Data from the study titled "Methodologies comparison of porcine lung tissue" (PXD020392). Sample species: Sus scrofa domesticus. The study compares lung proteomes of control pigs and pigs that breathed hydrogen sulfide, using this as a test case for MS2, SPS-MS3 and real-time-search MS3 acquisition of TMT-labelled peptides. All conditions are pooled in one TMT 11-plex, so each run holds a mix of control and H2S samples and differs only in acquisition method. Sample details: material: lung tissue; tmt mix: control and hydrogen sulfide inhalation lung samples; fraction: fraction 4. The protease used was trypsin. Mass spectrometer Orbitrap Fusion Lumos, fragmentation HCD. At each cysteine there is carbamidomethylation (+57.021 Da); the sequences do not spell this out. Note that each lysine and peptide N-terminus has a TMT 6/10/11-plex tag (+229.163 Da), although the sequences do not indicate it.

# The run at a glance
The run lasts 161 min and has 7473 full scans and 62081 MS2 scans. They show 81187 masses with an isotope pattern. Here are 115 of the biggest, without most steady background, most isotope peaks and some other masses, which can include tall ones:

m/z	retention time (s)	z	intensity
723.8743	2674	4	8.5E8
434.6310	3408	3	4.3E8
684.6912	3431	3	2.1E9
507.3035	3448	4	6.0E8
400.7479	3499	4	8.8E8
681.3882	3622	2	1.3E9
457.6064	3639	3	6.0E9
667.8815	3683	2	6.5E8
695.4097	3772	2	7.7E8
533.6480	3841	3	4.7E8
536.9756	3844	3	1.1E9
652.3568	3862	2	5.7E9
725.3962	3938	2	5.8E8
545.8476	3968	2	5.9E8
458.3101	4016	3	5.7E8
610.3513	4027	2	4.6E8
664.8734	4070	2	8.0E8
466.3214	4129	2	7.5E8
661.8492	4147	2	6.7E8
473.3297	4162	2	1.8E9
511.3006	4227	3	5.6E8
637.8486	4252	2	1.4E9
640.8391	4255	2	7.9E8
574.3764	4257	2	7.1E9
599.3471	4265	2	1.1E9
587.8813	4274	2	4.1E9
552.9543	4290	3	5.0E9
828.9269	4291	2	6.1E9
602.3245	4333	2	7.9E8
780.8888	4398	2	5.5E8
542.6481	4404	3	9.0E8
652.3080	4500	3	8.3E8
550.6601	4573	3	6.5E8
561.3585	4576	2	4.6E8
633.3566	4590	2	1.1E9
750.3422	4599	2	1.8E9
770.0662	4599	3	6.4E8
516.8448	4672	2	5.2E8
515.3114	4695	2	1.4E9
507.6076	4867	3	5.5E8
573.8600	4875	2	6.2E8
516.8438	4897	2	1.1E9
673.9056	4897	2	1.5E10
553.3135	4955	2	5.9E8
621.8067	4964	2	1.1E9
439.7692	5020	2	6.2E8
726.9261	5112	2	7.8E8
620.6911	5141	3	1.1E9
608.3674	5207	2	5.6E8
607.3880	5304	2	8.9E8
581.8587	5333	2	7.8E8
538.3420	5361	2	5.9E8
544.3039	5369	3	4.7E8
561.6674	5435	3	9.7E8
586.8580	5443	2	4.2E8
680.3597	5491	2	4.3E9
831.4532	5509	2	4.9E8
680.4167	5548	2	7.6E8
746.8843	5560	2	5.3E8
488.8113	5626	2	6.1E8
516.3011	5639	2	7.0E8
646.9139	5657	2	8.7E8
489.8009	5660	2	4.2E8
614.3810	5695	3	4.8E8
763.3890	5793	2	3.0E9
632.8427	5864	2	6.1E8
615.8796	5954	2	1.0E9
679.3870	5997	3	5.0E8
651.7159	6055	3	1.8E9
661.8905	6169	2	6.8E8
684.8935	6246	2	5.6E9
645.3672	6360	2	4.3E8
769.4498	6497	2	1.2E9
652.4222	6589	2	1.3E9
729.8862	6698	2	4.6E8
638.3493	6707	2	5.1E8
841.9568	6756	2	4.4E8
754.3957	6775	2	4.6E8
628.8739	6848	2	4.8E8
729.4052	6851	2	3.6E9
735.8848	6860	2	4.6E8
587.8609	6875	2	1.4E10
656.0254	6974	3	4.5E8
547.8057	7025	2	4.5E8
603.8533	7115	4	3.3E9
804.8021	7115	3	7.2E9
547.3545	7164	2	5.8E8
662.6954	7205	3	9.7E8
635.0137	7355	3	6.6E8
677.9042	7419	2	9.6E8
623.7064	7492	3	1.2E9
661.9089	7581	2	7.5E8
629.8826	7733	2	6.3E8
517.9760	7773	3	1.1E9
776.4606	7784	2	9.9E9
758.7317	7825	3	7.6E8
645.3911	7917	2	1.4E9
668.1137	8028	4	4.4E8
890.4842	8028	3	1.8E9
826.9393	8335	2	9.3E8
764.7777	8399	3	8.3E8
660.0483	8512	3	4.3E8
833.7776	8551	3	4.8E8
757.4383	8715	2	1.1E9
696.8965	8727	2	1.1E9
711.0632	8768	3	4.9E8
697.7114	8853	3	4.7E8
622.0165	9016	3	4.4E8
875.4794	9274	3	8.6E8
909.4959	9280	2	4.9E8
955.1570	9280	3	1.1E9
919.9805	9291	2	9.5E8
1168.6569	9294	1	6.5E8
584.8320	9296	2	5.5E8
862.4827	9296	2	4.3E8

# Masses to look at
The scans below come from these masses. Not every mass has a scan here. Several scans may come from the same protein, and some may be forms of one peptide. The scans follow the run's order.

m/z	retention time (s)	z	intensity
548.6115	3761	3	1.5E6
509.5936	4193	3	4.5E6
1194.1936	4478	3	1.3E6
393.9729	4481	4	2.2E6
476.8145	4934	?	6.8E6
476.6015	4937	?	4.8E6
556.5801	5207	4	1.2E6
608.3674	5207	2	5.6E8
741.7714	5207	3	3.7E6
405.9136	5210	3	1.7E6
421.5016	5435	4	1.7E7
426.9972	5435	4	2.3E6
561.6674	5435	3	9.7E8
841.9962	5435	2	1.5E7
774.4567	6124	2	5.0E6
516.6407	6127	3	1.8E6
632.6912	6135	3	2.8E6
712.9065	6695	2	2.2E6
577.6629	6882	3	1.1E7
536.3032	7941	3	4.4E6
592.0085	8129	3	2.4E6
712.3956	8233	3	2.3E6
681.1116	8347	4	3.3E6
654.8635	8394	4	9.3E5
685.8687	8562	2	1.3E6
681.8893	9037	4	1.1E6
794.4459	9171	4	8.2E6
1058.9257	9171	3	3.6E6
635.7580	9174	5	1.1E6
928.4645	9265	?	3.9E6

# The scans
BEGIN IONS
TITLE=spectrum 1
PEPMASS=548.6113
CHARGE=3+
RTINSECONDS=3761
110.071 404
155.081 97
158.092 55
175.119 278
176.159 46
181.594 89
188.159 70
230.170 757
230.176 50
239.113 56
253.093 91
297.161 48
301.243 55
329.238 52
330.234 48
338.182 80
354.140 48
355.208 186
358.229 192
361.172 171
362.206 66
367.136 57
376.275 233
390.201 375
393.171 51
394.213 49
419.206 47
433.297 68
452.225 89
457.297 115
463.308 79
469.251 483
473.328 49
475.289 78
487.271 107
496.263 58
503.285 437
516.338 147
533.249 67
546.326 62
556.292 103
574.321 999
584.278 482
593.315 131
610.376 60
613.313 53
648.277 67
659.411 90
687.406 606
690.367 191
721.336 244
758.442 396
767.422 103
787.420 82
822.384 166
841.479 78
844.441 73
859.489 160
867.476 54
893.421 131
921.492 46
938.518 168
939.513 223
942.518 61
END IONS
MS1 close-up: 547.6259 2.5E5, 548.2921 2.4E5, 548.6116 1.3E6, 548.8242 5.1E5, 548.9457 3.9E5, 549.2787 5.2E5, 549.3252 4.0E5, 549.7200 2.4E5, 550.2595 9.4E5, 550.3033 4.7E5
Matches:
1. CLALATHDNPM[Oxidation]R, very strong
Peak assignments:
ion	m/z
b3	574.32
cleaved tag	230.17
b4	687.41
y4-CH4SO	469.25
y5-CH4SO	584.28
b2	503.29
imm(H)	110.07
b5	758.44
b1	390.20
y1	175.12
y6-CH4SO	721.34
y3-CH4SO	355.21
y6-CH4SO^2	361.17
y7-CH4SO	822.38
b6	859.49
y8-CH4SO	893.42
b8^2	556.29
internal-HD	253.09
a4	659.41
a2	475.29
b6-H2O	841.48
y4	533.25
y5	648.28
a1	362.21
a3	546.33
internal-HDN	367.14
internal-TH	239.11
y1-NH3	158.09
b9^2	613.31
y6^2	393.17
internal-THD	354.14
y3	419.21

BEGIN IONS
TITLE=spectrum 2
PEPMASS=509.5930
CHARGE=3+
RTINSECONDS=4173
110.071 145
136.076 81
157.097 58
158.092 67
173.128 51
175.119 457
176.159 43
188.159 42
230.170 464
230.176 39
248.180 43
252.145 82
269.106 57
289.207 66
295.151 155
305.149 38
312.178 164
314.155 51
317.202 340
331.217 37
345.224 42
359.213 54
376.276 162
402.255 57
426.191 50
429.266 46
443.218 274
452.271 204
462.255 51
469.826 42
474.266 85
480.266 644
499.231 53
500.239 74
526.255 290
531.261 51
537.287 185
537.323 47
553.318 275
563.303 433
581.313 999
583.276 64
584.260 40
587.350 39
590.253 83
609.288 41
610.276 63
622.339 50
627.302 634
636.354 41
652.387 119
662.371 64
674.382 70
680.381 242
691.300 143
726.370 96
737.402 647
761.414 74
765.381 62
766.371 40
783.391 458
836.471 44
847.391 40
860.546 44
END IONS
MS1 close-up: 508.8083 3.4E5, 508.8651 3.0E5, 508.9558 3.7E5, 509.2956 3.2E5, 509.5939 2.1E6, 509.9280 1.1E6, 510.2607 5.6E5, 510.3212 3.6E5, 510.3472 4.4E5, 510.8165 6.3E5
Matches:
1. SYTVGVTM[Oxidation]MHR, very strong
Peak assignments:
ion	m/z
b3	581.31
b5	737.40
b2	480.27
y5-CH4SO	627.30
cleaved tag	230.17
y7-CH4SO	783.39
y1	175.12
b3-H2O	563.30
b1	317.20
y4-CH4SO	526.26
a3	553.32
y3	443.22
b4	680.38
a2	452.27
y2	312.18
y2-NH3	295.15
imm(H)	110.07
y5	691.30
a4	652.39
y6-CH4SO	726.37
y4	590.25
imm(Y)	136.08
y1-NH3	158.09
a1	289.21
b4-H2O	662.37
internal-VG	157.10
internal-MH	269.11
b2-H2O	462.26
y3-NH3	426.19
b6	836.47
y7	847.39

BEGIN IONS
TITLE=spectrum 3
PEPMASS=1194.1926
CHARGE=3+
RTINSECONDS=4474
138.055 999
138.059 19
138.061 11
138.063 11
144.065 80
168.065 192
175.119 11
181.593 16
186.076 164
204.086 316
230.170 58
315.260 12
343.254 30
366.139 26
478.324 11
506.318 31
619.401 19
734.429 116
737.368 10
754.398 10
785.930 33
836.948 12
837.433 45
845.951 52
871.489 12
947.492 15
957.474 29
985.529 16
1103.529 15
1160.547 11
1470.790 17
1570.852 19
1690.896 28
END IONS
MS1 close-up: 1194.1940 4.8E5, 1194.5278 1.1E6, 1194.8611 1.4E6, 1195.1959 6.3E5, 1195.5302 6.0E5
Matches:
1. LYLDHNNLTR carrying about 2093 Da of N-glycan of unsettled composition, strong
Peak assignments:
ion	m/z
HexNAc fragment	138.06
HexNAc	204.09
HexNAc-2H2O	168.07
HexNAc-H2O	186.08
b4	734.43
HexNAc fragment	144.07
cleaved tag	230.17
Y1^2	845.95
b2	506.32
b1	343.25
Y1	1690.90
HexHexNAc	366.14
b3	619.40
b6	985.53
Y2^2	947.49
a1	315.26
b5	871.49
y1	175.12
a2	478.32
y6-NH3	737.37
y6	754.40

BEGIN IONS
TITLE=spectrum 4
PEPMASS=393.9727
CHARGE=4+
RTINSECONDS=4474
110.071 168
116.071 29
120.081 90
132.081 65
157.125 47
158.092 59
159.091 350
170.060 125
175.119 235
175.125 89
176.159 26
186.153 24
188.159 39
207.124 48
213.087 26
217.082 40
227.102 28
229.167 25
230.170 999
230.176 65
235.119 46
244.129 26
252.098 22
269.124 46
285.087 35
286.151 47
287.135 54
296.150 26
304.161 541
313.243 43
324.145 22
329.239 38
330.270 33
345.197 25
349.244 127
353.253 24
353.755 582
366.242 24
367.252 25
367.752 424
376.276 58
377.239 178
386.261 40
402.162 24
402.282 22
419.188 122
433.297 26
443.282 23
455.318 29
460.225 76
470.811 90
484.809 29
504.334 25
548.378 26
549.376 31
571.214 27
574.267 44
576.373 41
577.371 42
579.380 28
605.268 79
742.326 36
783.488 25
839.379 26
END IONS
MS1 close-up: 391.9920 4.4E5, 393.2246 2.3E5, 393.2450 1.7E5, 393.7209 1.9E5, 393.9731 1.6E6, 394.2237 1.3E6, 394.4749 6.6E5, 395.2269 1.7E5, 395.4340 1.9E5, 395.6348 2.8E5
Matches:
1. FKPHWDER, very strong
Peak assignments:
ion	m/z
cleaved tag	230.17
y2	304.16
b2^2	367.75
imm(W)	159.09
y1	175.12
b1	377.24
imm(H)	110.07
a1	349.24
y3	419.19
imm(F)	120.08
y4	605.27
y1-NH3	158.09
y2-NH3	287.14
internal-PH-CO	207.12
y2-H2O	286.15
internal-PH	235.12
y5	742.33
internal-KP	455.32
b4^2	484.81
y6	839.38
internal-HW-CO	296.15
y3-NH3	402.16
internal-HW	324.15

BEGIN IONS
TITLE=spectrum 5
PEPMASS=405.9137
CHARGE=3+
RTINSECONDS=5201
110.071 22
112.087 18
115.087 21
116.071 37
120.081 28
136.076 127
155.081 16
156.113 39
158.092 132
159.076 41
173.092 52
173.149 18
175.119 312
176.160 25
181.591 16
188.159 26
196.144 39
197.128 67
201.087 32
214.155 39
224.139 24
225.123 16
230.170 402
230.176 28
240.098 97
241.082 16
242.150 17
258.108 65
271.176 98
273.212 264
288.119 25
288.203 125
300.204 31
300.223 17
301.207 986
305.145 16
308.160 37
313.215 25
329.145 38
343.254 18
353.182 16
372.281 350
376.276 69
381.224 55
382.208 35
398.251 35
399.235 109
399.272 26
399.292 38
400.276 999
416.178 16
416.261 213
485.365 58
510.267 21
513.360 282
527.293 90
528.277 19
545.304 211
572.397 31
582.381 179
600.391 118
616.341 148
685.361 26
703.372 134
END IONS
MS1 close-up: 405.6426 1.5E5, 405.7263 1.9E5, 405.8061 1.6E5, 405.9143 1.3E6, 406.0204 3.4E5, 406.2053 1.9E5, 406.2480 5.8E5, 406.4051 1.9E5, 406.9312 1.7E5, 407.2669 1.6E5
Matches:
1. AVLSAEQLR, very strong
Peak assignments:
ion	m/z
b2	400.28
b1	301.21
cleaved tag	230.17
a2	372.28
y1	175.12
b3	513.36
a1	273.21
y3	416.26
y4	545.30
b4-H2O	582.38
y5	616.34
y6	703.37
y1-NH3	158.09
y2	288.20
b4	600.39
y3-NH3	399.24
y2-NH3	271.18
internal-EQ-H2O	240.10
y4-H2O	527.29
internal-EQ	258.11
a3	485.37
internal-AE-CO	173.09
internal-SA	159.08
internal-QL-CO	214.16
internal-AEQ	329.15
y3-H2O	398.25
internal-AE	201.09
a4	572.40
y6-H2O	685.36
internal-SAE	288.12
y4-NH3	528.28
imm(R-NH3)	112.09
internal-QL	242.15
internal-SAEQ	416.18

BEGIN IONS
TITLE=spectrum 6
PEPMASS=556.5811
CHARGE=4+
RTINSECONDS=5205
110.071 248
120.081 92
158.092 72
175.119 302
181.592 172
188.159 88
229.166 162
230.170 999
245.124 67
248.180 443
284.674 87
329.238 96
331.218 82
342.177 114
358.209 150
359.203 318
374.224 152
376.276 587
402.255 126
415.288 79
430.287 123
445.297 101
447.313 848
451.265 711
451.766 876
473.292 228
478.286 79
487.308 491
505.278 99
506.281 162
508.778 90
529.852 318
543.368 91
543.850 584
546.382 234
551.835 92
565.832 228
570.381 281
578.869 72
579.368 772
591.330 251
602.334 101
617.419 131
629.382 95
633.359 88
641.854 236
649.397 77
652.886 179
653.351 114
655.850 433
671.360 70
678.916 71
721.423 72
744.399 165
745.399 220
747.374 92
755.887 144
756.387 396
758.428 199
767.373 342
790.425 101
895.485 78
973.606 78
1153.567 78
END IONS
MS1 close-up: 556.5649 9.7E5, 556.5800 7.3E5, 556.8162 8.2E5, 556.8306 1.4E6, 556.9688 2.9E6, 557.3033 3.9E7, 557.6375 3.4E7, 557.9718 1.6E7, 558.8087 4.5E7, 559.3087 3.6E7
Matches:
1. KSEIGIAM[Oxidation]GSGTAVAK, very strong
Peak assignments:
ion	m/z
cleaved tag	230.17
y2	447.31
b7^2	579.37
y8-H2O^2	451.27
y1	376.28
b6^2	543.85
b5^2	487.31
y3	546.38
b8^2	652.89
y4	617.42
b3^2	402.26
y2-NH3	430.29
b5	973.61

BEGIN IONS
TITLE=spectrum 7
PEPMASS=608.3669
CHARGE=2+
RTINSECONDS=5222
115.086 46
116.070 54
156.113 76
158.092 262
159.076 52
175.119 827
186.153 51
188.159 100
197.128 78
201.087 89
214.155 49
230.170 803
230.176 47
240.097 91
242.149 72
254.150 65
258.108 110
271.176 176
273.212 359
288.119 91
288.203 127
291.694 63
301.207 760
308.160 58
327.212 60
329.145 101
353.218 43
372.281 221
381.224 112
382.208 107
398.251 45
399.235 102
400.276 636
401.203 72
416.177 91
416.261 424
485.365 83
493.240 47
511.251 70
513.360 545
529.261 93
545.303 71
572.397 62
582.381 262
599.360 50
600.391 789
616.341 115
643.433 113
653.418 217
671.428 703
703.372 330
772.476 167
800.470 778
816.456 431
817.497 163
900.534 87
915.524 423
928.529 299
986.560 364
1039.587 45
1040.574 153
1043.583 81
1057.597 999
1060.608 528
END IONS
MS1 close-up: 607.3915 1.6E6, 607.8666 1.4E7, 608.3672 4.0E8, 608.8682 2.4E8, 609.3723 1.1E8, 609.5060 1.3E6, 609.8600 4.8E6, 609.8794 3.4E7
The same neutral mass as scan 5, at another charge and at about the same time. Shared peaks include that scan's b3, b4, y1, y2, y3, y4, y5 and y6.
Matches:
1. AVLSAEQLR, very strong
Peak assignments:
ion	m/z
y1	175.12
cleaved tag	230.17
b4	600.39
b6	800.47
b1	301.21
b5	671.43
b2	400.28
b3	513.36
y7	816.46
y3	416.26
y8	915.52
a1	273.21
y6	703.37
b7	928.53
y1-NH3	158.09
b4-H2O	582.38
a2	372.28
b5-H2O	653.42
y2-NH3	271.18
a6	772.48
y2	288.20
y5	616.34
a5	643.43
internal-EQ	258.11
y3-NH3	399.24
internal-AEQ	329.15
internal-SAEQ	416.18
internal-EQ-H2O	240.10
internal-SAE	288.12
internal-AE	201.09
a7	900.53
a3	485.37
internal-QL	242.15
internal-LSAE	401.20
y4	545.30
a4	572.40
internal-SA	159.08
parent-H2O^2	599.36
internal-QL-CO	214.16
y3-H2O	398.25

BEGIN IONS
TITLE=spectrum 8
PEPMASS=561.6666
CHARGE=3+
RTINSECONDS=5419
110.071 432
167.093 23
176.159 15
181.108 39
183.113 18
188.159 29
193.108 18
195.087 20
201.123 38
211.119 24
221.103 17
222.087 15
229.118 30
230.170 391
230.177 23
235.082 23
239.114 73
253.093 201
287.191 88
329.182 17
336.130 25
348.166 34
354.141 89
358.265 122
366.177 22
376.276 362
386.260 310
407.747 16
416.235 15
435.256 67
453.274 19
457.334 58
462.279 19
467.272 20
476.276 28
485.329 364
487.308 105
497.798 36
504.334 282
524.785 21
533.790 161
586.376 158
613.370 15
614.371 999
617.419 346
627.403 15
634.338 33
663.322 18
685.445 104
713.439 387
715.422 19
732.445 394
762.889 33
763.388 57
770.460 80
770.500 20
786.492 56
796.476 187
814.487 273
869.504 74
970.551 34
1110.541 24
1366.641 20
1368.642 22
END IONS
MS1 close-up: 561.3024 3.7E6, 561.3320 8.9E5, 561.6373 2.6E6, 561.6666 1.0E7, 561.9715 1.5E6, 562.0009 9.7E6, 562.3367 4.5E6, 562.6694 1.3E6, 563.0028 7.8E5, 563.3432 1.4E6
Matches:
1. GVVEVTHDLQK, very strong
Peak assignments:
ion	m/z
b4	614.37
imm(H)	110.07
y4	732.45
cleaved tag	230.17
b5	713.44
b3	485.33
y1	376.28
y3	617.42
b2	386.26
y2	504.33
b6	814.49
internal-HD	253.09
b6-H2O	796.48
b8^2	533.79
a4	586.38
a2	358.27
y2-NH3	487.31
a5	685.45
internal-THD	354.14
b1	287.19
y5	869.50
internal-TH	239.11
y5^2	435.26
a3	457.33
a6	786.49
internal-VT	201.12
y6	970.55
internal-VE	229.12
b7^2	476.28
internal-THD-H2O	336.13
internal-TH-CO	211.12
internal-HDL	366.18
b8-H2O^2	524.79
b7-H2O^2	467.27
y4-NH3	715.42
internal-VT-H2O	183.11
internal-TH-H2O	221.10

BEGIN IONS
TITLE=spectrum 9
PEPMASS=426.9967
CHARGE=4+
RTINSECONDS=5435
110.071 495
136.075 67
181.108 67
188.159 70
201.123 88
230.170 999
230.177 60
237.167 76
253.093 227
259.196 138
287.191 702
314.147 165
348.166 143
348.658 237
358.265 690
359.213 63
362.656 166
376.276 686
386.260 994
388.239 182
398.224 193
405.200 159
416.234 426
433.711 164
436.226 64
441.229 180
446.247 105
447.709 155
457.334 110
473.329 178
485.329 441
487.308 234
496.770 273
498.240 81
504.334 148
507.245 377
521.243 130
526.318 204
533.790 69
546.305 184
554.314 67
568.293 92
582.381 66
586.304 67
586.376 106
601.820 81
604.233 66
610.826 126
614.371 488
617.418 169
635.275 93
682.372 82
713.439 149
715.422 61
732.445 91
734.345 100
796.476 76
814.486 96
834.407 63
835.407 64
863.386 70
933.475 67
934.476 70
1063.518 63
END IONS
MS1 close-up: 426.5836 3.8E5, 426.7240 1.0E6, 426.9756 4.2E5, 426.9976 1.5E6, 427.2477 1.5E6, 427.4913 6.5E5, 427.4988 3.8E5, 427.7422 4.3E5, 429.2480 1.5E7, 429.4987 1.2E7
Against scan 8, the neutral mass is about 21.98 Da heavier. Recurring here: scan 8's b2, b3, b4, b5, b6, y1, y2 and y3. Shifted by that mass, divided by the ion's charge: that scan's y5^2 to 446.25.
Matches:
1. GVVEVTHDLQK + a sodium ion in place of a proton (+21.982 Da) (site open), strong
Peak assignments:
ion	m/z
cleaved tag	230.17
b2	386.26
b1	287.19
a2	358.27
y1	376.28
imm(H)	110.07
b4	614.37
b3	485.33
y6^2	496.77
y2-NH3	487.31
y7^2	546.31
y3	617.42
b5	713.44
y2	504.33
a1	259.20
y8^2	610.83
a3	457.33
a4	586.38
y5^2	446.25
b6	814.49
internal-VT	201.12
y8-H2O^2	601.82
b6-H2O	796.48

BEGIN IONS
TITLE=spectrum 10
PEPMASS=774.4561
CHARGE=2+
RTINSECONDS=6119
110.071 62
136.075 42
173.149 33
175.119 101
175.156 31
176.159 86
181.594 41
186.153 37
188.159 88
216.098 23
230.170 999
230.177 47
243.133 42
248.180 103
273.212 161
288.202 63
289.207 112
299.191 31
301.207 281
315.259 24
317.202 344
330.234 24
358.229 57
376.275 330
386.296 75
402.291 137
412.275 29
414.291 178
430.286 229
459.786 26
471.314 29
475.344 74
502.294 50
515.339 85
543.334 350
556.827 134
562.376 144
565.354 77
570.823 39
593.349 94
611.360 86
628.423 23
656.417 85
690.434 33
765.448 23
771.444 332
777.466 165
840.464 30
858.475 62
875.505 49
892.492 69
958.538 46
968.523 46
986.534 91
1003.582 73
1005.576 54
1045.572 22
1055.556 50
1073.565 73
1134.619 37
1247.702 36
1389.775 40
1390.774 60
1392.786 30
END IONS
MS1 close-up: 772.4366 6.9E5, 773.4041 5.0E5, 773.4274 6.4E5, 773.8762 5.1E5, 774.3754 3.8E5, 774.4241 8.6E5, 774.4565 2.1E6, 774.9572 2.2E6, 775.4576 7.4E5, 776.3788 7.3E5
Matches:
1. ALELDSQSVK, very strong
Peak assignments:
ion	m/z
cleaved tag	230.17
b3	543.33
b5	771.44
y1	376.28
b1	301.21
b2	414.29
y5	777.47
a1	273.21
y3	562.38
b7	986.53
a3	515.34
b4	656.42
a2	386.30
y2	475.34
b8	1073.57
y6	892.49
b6	858.48
y7	1005.58
b8-H2O	1055.56
b7-H2O	968.52
a7	958.54
internal-LE	243.13
y8	1134.62
y9	1247.70
y4	690.43
b6-H2O	840.46
a4	628.42
parent-H2O^2	765.45
internal-SQ	216.10
a8	1045.57

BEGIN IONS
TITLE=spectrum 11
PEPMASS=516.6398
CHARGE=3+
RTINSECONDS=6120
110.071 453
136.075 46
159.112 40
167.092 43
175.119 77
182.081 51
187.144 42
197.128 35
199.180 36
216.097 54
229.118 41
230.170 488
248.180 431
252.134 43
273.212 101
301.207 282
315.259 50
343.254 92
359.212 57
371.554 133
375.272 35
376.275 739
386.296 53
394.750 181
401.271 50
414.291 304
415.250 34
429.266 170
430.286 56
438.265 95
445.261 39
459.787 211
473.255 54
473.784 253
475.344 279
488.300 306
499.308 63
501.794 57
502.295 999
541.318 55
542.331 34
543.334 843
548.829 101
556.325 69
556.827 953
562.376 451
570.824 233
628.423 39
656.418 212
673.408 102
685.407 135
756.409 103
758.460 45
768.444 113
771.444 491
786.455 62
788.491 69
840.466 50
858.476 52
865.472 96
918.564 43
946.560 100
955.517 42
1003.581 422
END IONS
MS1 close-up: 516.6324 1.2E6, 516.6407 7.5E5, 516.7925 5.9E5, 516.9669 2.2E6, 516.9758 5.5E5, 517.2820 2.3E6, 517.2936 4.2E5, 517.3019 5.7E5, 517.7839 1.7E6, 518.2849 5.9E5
The same neutral mass as scan 10, in a different charge state and at about the same time. Recurring here: that scan's b2, b3, b4, b5, b6, y1, y2 and y3.
Matches:
1. ALELDSQSVK, very strong
Peak assignments:
ion	m/z
b3	543.33
y1	376.28
b5	771.44
cleaved tag	230.17
y3	562.38
b2	414.29
b1	301.21
y2	475.34
b4	656.42
y4-NH3	673.41
a1	273.21
a2	386.30
b6	858.48
b6-H2O	840.47
a4	628.42

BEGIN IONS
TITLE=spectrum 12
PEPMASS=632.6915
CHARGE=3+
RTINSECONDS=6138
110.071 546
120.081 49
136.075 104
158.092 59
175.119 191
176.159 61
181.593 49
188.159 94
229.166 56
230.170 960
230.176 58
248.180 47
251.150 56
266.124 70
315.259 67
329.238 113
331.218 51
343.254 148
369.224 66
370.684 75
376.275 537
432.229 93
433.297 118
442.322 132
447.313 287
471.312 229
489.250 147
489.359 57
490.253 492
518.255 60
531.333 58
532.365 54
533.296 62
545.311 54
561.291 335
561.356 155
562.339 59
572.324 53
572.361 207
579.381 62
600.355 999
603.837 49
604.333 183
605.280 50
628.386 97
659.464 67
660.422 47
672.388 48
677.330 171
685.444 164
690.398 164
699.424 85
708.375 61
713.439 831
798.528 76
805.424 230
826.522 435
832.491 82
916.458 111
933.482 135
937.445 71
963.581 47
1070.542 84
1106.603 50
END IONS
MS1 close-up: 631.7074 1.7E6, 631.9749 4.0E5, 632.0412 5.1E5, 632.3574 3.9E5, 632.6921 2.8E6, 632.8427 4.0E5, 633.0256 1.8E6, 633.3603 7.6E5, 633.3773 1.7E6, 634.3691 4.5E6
Matches:
1. LQEIIHQDENAK, very strong
Peak assignments:
ion	m/z
b3	600.36
cleaved tag	230.17
b4	713.44
imm(H)	110.07
y1	376.28
b5	826.52
y2	447.31
y5	805.42
b2	471.31
a3	572.36
a4	685.44
y4	690.40
y3	561.36
b1	343.25
y6	933.48
y6-NH3	916.46
y7	1070.54
a5	798.53
internal-HQ	266.12
a1	315.26
internal-IH	251.15
b8^2	603.84
y4-H2O	672.39
b6	963.58

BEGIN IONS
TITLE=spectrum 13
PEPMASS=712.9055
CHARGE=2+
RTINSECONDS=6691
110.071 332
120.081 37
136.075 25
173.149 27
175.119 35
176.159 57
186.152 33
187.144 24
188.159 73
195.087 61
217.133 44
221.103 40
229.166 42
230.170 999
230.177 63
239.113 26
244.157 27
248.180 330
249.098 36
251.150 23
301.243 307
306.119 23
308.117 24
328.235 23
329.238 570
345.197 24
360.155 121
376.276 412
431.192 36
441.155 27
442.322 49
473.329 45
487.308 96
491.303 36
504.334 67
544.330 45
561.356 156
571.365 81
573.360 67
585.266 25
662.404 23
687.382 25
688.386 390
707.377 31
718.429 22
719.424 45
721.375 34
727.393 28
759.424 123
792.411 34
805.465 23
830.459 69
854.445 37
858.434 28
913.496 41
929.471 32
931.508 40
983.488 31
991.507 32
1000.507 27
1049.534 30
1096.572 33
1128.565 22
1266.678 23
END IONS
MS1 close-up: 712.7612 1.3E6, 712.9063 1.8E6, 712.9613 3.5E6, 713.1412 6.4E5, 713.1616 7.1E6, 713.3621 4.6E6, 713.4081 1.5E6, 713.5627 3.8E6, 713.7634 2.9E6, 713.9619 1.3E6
Matches:
1. VIEFSEDK, very strong
Peak assignments:
ion	m/z
cleaved tag	230.17
b1	329.24
y1	376.28
a1	301.24
b3	571.37
b2	442.32
imm(F)	120.08
y5	854.45
y2	491.30
y7	1096.57
y6	983.49
y4	707.38
b7	1049.53
b5	805.47
b4	718.43

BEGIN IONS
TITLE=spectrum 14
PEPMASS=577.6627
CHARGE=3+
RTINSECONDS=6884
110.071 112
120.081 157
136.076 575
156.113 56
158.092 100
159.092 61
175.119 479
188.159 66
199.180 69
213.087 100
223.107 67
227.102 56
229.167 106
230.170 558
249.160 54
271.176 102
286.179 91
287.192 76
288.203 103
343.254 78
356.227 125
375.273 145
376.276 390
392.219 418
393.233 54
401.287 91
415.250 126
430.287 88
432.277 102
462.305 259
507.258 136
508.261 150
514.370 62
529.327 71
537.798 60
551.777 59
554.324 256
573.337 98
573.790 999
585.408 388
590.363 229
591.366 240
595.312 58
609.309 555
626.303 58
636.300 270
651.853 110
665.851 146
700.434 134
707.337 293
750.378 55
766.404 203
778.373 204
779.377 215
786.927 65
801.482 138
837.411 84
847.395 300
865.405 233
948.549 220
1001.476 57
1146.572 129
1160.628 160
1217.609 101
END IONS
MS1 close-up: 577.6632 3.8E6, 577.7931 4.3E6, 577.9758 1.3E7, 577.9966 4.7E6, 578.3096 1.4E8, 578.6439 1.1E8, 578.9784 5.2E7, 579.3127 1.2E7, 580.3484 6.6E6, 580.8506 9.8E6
Matches:
1. GQRPDFTDAIILR, very strong
Peak assignments:
ion	m/z
b8^2	573.79
cleaved tag	230.17
b9^2	609.31
y1	175.12
b5^2	392.22
y5	585.41
b3-NH3	554.32
y8	948.55
b5-NH3	766.40
y10	1160.63
imm(F)	120.08
b10^2	665.85
y7	801.48
y6	700.43
b8	1146.57
b2	415.25
y2	288.20
y2-NH3	271.18
b9	1217.61
internal-PD	213.09
y1-NH3	158.09
b3^2	286.18
y3	401.29
b1	287.19
y4	514.37

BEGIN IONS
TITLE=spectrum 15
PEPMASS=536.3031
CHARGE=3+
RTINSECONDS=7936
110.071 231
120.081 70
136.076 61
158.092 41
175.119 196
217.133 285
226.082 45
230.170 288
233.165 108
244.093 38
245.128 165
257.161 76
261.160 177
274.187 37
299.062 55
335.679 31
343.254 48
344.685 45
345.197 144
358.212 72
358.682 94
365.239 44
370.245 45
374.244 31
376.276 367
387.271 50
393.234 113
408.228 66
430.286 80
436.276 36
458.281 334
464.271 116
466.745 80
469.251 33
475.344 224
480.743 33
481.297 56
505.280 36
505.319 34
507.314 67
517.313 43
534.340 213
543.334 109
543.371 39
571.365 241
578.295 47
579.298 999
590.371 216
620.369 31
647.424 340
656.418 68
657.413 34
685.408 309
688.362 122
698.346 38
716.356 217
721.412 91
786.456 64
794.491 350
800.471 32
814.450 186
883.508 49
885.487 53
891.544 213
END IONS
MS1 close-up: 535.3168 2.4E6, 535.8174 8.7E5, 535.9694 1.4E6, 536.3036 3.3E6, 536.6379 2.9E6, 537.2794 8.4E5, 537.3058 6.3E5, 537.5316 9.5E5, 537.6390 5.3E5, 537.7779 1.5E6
Matches:
1. YADHPFIFLVR, very strong
Peak assignments:
ion	m/z
b3	579.30
y6	794.49
y5	647.42
cleaved tag	230.17
internal-PF-CO	217.13
imm(H)	110.07
b4	716.36
y4	534.34
y7	891.54
y1	175.12
internal-FI	261.16
internal-PF	245.13
a4	688.36
b2	464.27
b1	393.23
internal-FI-CO	233.17
b4^2	358.68
y2-NH3	257.16
internal-PFI	358.21
imm(F)	120.08
internal-FIF	408.23
imm(Y)	136.08
y3	387.27
y3-NH3	370.25
a1	365.24
y4-NH3	517.31
y1-NH3	158.09
b4-H2O	698.35
y2	274.19
a2	436.28
internal-PFIF	505.28
b6^2	480.74
internal-IFL	374.24

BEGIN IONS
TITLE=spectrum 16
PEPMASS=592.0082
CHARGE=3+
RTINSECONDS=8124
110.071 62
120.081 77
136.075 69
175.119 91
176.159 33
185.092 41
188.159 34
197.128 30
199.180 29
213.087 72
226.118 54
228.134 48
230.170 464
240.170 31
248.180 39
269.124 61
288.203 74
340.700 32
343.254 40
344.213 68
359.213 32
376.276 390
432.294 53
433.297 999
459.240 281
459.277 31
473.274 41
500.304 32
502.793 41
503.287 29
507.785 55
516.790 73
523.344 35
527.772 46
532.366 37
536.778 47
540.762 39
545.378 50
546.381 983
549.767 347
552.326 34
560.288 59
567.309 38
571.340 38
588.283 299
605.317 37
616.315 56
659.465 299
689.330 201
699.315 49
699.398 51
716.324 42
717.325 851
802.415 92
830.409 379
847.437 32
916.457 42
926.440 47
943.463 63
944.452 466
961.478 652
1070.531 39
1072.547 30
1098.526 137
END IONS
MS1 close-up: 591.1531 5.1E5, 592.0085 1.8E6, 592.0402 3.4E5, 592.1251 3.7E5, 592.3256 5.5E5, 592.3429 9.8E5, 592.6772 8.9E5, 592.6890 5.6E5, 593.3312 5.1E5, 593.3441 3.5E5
Matches: none found

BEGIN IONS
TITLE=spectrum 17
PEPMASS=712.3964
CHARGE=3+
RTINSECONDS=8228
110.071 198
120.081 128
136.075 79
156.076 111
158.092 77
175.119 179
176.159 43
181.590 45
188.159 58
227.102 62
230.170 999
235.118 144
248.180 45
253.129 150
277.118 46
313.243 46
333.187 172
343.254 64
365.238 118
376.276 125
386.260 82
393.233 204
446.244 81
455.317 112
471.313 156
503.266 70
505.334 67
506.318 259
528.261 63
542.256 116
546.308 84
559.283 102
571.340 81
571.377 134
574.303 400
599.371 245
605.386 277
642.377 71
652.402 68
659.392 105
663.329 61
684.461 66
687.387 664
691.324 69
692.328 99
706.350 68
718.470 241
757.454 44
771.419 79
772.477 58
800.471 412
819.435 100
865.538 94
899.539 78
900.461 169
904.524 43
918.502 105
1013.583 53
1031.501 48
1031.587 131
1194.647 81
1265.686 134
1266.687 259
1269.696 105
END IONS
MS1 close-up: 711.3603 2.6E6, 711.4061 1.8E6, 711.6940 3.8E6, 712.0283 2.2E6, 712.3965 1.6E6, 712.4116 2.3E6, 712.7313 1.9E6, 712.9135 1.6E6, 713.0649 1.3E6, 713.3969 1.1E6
Matches:
1. TDGALLVNAM[Oxidation]FFKPH, very strong
Peak assignments:
ion	m/z
cleaved tag	230.17
b5	687.39
b6	800.47
b4	574.30
imm(H)	110.07
y2	253.13
y2-H2O	235.12
imm(F)	120.08
y1	156.08
a5	659.39
a4	546.31
b2	446.24
b7	899.54
b3	503.27
internal-FFK	652.40
a6	772.48
b8	1013.58
y4	757.45
y5	904.52

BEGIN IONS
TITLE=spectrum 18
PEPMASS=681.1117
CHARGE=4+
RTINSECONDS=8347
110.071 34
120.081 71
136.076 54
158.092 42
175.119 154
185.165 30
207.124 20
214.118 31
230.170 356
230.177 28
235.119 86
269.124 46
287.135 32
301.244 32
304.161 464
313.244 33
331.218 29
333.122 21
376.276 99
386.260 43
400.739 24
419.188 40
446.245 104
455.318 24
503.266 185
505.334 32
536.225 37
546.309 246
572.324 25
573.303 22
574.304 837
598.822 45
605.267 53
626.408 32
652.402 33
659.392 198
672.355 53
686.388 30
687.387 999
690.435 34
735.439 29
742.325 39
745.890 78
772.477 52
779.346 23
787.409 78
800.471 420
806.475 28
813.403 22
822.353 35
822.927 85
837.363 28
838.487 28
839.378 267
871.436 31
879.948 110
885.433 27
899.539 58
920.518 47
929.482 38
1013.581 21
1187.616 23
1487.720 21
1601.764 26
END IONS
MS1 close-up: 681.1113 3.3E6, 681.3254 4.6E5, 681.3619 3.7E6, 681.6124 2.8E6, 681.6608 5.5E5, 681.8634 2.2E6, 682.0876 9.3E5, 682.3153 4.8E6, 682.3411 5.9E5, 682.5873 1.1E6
Compared with scan 17, this peptide measures about 586.25 Da heavier. Recurring here: that scan's b2, b3, b4, b5, b6, b7 and b8. Moved by the same mass: that scan's y1 to 742.33 (y5 here), y2 to 839.38 (y6 here).
Matches:
1. TDGALLVNAM[Oxidation]FFKPHWDER, very strong
Peak assignments:
ion	m/z
b5	687.39
b4	574.30
y2	304.16
b6	800.47
cleaved tag	230.17
y6	839.38
a4	546.31
a5	659.39
b3	503.27
y1	175.12
b2	446.25
internal-PH	235.12
y9^2	745.89
imm(F)	120.08
b7	899.54
y8^2	672.36
y4	605.27
a6	772.48
y7^2	598.82
y1-NH3	158.09
y3	419.19
y5	742.33
internal-PHWD	536.23
y6-NH3	822.35
imm(H)	110.07
internal-FFK	652.40
y2-NH3	287.14
internal-FK	505.33
internal-VN	214.12
b1	331.22
internal-KP	455.32
internal-NAM[Oxidation]	333.12
b8	1013.58
internal-PH-CO	207.12

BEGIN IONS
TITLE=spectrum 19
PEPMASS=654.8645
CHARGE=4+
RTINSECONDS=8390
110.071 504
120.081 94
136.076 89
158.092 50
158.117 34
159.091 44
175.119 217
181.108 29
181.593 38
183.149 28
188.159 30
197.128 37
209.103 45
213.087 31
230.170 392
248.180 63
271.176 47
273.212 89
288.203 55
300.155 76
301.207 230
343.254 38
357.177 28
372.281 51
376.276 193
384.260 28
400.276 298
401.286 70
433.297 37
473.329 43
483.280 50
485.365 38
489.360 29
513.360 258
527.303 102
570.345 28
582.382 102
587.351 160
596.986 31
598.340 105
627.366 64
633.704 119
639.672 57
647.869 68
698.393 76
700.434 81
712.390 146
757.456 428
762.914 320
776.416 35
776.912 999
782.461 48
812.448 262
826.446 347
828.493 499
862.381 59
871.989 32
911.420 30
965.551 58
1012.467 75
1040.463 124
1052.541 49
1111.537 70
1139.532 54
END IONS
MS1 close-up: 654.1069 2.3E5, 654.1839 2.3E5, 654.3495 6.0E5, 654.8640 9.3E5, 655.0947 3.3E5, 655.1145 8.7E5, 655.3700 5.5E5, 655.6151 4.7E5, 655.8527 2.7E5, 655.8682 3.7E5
Relative to scan 5, this peptide measures about 1400.71 Da heavier. Recurring here: that scan's b1, b2, b3, y1 and y2.
Matches:
1. AVLS[Dehydrated]AEQLRDEEVHAGLGELLR, moderate
2. AVLSAE[Dehydrated]QLRDEEVHAGLGELLR, very weak
Peak assignments (top candidate):
ion	m/z
b12^2	776.91
imm(H)	110.07
y8	828.49
y7	757.46
cleaved tag	230.17
b13^2	826.45
b2	400.28
b3	513.36
b1	301.21
y1	175.12
y5	587.35
b11^2	712.39
b4	582.38
a1	273.21
y6	700.43
internal-LGE	300.16
y3	401.29
b10^2	647.87
y9	965.55
b16^3	639.67
y2	288.20
a2	372.28
y1-NH3	158.09
y9^2	483.28
y19^2	1052.54
b6	782.46
y2-NH3	271.18
internal-HA	209.10
a3	485.37
b14^3	596.99
internal-HA-CO	181.11
internal-GLGE	357.18
y3-NH3	384.26

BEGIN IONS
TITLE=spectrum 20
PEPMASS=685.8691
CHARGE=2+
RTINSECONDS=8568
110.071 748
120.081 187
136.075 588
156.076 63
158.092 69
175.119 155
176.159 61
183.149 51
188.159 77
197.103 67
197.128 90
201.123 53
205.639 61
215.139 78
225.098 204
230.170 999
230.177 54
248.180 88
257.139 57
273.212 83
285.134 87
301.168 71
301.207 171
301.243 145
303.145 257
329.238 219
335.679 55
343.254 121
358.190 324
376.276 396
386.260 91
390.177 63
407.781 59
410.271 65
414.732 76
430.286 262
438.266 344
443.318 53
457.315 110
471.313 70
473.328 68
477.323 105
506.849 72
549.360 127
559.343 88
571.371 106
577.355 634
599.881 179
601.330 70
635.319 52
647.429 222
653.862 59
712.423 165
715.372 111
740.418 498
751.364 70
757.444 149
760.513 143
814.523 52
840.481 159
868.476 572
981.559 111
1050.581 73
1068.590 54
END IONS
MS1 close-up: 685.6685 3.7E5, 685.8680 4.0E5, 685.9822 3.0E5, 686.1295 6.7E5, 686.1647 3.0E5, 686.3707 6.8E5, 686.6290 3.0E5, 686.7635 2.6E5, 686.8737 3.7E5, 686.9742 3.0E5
Matches:
1. VTFYQLSHF, very strong
Peak assignments:
ion	m/z
cleaved tag	230.17
imm(H)	110.07
b3	577.36
imm(Y)	136.08
b5	868.48
b4	740.42
b2	430.29
y2	303.15
b1	329.24
internal-SH	225.10
imm(F)	120.08
a4	712.42
a5	840.48
a1	301.24
a3	549.36
b6	981.56
b3-H2O	559.34
y2-H2O	285.13
b7-H2O	1050.58
internal-SH-CO	197.10
y3	390.18
b7	1068.59
internal-LS	201.12

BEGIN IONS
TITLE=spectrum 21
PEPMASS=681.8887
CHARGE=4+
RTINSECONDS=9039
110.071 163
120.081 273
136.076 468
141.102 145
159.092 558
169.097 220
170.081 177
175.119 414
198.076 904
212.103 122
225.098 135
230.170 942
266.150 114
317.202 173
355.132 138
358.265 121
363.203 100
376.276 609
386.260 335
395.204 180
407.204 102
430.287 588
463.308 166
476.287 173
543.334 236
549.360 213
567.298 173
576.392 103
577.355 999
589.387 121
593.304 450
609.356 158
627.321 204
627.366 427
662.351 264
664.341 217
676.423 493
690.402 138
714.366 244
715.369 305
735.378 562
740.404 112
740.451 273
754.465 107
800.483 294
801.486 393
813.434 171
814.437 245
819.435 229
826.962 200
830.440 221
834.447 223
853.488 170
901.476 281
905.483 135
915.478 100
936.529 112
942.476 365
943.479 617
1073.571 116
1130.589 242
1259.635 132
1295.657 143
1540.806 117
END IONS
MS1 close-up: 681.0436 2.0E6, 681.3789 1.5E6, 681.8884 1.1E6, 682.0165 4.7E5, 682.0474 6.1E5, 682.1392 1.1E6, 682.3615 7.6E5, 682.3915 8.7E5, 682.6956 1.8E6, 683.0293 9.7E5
Matches:
1. SLFVPALDKPETDLLSHLDR, very strong
Peak assignments:
ion	m/z
b3	577.36
cleaved tag	230.17
b2	430.29
b4	676.42
y1	175.12
imm(F)	120.08
a3	549.36
y5	627.32
y12^2	826.96
b1	317.20
y7	853.49
imm(H)	110.07
y11	1295.66
y6	740.40
b13^2	936.53
internal-PALDK	754.47

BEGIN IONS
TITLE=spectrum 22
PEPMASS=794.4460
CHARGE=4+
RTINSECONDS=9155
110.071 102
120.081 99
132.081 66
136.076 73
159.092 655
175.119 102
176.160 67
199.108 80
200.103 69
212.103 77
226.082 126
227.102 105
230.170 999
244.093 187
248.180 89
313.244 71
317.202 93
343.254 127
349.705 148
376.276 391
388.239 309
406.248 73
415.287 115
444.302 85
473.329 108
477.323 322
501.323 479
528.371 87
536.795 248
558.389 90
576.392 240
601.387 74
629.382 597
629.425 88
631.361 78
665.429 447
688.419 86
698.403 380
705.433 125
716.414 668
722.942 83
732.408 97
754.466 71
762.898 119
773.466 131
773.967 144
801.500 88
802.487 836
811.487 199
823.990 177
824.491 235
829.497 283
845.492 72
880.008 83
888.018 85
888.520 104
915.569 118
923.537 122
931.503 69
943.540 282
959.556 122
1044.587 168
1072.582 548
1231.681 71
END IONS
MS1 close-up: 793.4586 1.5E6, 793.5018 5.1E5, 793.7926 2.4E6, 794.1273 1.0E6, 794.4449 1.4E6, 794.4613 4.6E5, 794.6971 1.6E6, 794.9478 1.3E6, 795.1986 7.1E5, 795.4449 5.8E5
Matches:
1. SALQSINEWAAQTTDGKLPEVTK, very strong
Peak assignments:
ion	m/z
cleaved tag	230.17
y5	802.49
b5	716.41
imm(W)	159.09
b4	629.38
b8	1072.58
b3	501.32
y8^2	665.43
y1	376.28
b5-H2O	698.40
y2	477.32
b2	388.24
b6	829.50
b7	943.54
y3	576.39
y11^2+i	824.49
b6-H2O	811.49
internal-NE	244.09
y11^2	823.99
a8	1044.59
y10^2+i	773.97
y10^2	773.47
internal-NE-H2O	226.08
y4	705.43
y13^2	923.54
y6	915.57
internal-GK	415.29
a3	473.33
internal-PE	227.10
y12^2+i	888.52
b1	317.20
a6	801.50
internal-GKL	528.37
a5	688.42
y12^2	888.02
y9^2	722.94
internal-PE-CO	199.11
internal-TDGK	631.36
a4	601.39
internal-AQ	200.10

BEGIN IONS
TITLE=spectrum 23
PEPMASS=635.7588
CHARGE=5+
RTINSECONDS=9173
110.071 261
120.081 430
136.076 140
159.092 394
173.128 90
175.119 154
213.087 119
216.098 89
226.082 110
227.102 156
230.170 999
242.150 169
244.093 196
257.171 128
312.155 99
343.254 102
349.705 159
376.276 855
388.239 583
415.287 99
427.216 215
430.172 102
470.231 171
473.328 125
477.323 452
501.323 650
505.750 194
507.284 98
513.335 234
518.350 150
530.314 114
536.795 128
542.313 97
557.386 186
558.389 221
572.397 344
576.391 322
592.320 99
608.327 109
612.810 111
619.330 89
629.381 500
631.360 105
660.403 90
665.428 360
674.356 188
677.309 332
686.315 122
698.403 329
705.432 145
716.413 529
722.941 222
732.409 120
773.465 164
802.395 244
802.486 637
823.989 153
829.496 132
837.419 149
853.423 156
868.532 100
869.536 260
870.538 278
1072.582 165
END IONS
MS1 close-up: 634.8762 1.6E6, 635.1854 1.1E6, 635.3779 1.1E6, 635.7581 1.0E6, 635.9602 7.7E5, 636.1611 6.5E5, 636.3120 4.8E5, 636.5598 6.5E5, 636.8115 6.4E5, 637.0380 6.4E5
The same neutral mass as scan 22, in a different charge state and at about the same time. The peaks in common include that scan's y2, y3, y4, y5, y8^2, y9^2, y10^2 and y11^2.
Matches:
1. SALQSINEWAAQTTDGKLPEVTK, very strong
Peak assignments:
ion	m/z
cleaved tag	230.17
y1	376.28
b3	501.32
y5	802.49
b2	388.24
b5	716.41
b4	629.38
y2	477.32
imm(W)	159.09
y8^2	665.43
b5-H2O	698.40
y3	576.39
y9^2	722.94
internal-PEVT	427.22
internal-NE	244.09
internal-LQ	242.15
b8	1072.58
y10^2	773.47
internal-PE	227.10
y11^2	823.99
y4	705.43
b6	829.50
a3	473.33
internal-DGK	530.31
internal-NE-H2O	226.08
internal-TDGK	631.36
internal-NEW	430.17
internal-GK	415.29
internal-QS	216.10

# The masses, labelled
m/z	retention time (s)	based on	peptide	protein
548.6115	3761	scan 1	CLALATHDNPM[Oxidation]R	ATP2A2
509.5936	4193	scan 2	SYTVGVTM[Oxidation]MHR	Serpin H1 (A0A480U2E1)
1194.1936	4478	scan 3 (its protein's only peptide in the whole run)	LYLDHNNLTR, glycosylated (about 2093 Da of glycan, composition uncertain)	Fibromodulin (A0A480MI09) (rests on one peptide)
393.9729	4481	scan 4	FKPHWDER	Serpin H1 (A0A480U2E1)
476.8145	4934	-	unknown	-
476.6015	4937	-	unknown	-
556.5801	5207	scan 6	KSEIGIAM[Oxidation]GSGTAVAK	ATP2A2
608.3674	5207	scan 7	AVLSAEQLR	Serpin H1 (A0A480U2E1)
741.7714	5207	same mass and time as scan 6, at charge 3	KSEIGIAM[Oxidation]GSGTAVAK	ATP2A2
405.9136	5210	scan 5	AVLSAEQLR	Serpin H1 (A0A480U2E1)
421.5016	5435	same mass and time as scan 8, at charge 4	GVVEVTHDLQK	Serpin H1 (A0A480U2E1)
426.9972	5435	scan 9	GVVEVTHDLQK with a sodium ion in place of a proton (+21.982 Da) (unlocalised)	Serpin H1 (A0A480U2E1)
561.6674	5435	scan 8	GVVEVTHDLQK	Serpin H1 (A0A480U2E1)
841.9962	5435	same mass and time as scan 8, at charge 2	GVVEVTHDLQK	Serpin H1 (A0A480U2E1)
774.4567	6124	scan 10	ALELDSQSVK	STUB1
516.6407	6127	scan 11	ALELDSQSVK	STUB1
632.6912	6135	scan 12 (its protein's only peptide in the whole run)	LQEIIHQDENAK	Vacuolar protein sorting-associated protein 8 homolog (A0A8D1LFP8) (rests on one peptide)
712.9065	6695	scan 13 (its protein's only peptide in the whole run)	VIEFSEDK	TJAP1 (rests on one peptide)
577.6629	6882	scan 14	GQRPDFTDAIILR	Developmentally regulated GTP binding protein 2 (A0A8D1EBR0)
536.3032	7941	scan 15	YADHPFIFLVR	Serpin H1 (A0A480U2E1)
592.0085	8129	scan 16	unknown	-
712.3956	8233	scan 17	TDGALLVNAM[Oxidation]FFKPH	Serpin H1 (A0A480U2E1)
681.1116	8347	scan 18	TDGALLVNAM[Oxidation]FFKPHWDER	Serpin H1 (A0A480U2E1)
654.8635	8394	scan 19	AVLS[Dehydrated]AEQLRDEEVHAGLGELLR (site uncertain)	Serpin H1 (A0A480U2E1)
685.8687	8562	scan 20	VTFYQLSHF	ATP2A2
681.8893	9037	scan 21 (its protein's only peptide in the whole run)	SLFVPALDKPETDLLSHLDR	DUSP12 (rests on one peptide)
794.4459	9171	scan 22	SALQSINEWAAQTTDGKLPEVTK	Serpin H1 (A0A480U2E1)
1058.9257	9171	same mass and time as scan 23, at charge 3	SALQSINEWAAQTTDGKLPEVTK	Serpin H1 (A0A480U2E1)
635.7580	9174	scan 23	SALQSINEWAAQTTDGKLPEVTK	Serpin H1 (A0A480U2E1)
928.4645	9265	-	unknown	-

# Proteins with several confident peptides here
- Scans 1, 6 and 20: 3 peptides of Sarcoplasmic/endoplasmic reticulum calcium ATPase 2 (ATP2A2, P11607). These scans cover residues 560-571, 712-727 and 864-872 of its 1042 residues.
- Scans 2, 4, 5, 7, 8, 9, 15, 17, 18, 19, 22 and 23: 9 peptides of Serpin H1 (A0A480U2E1). These scans cover residues 175-196, 248-270, 275-293, 309-319, 389-399 and 463-473 of its 498 residues.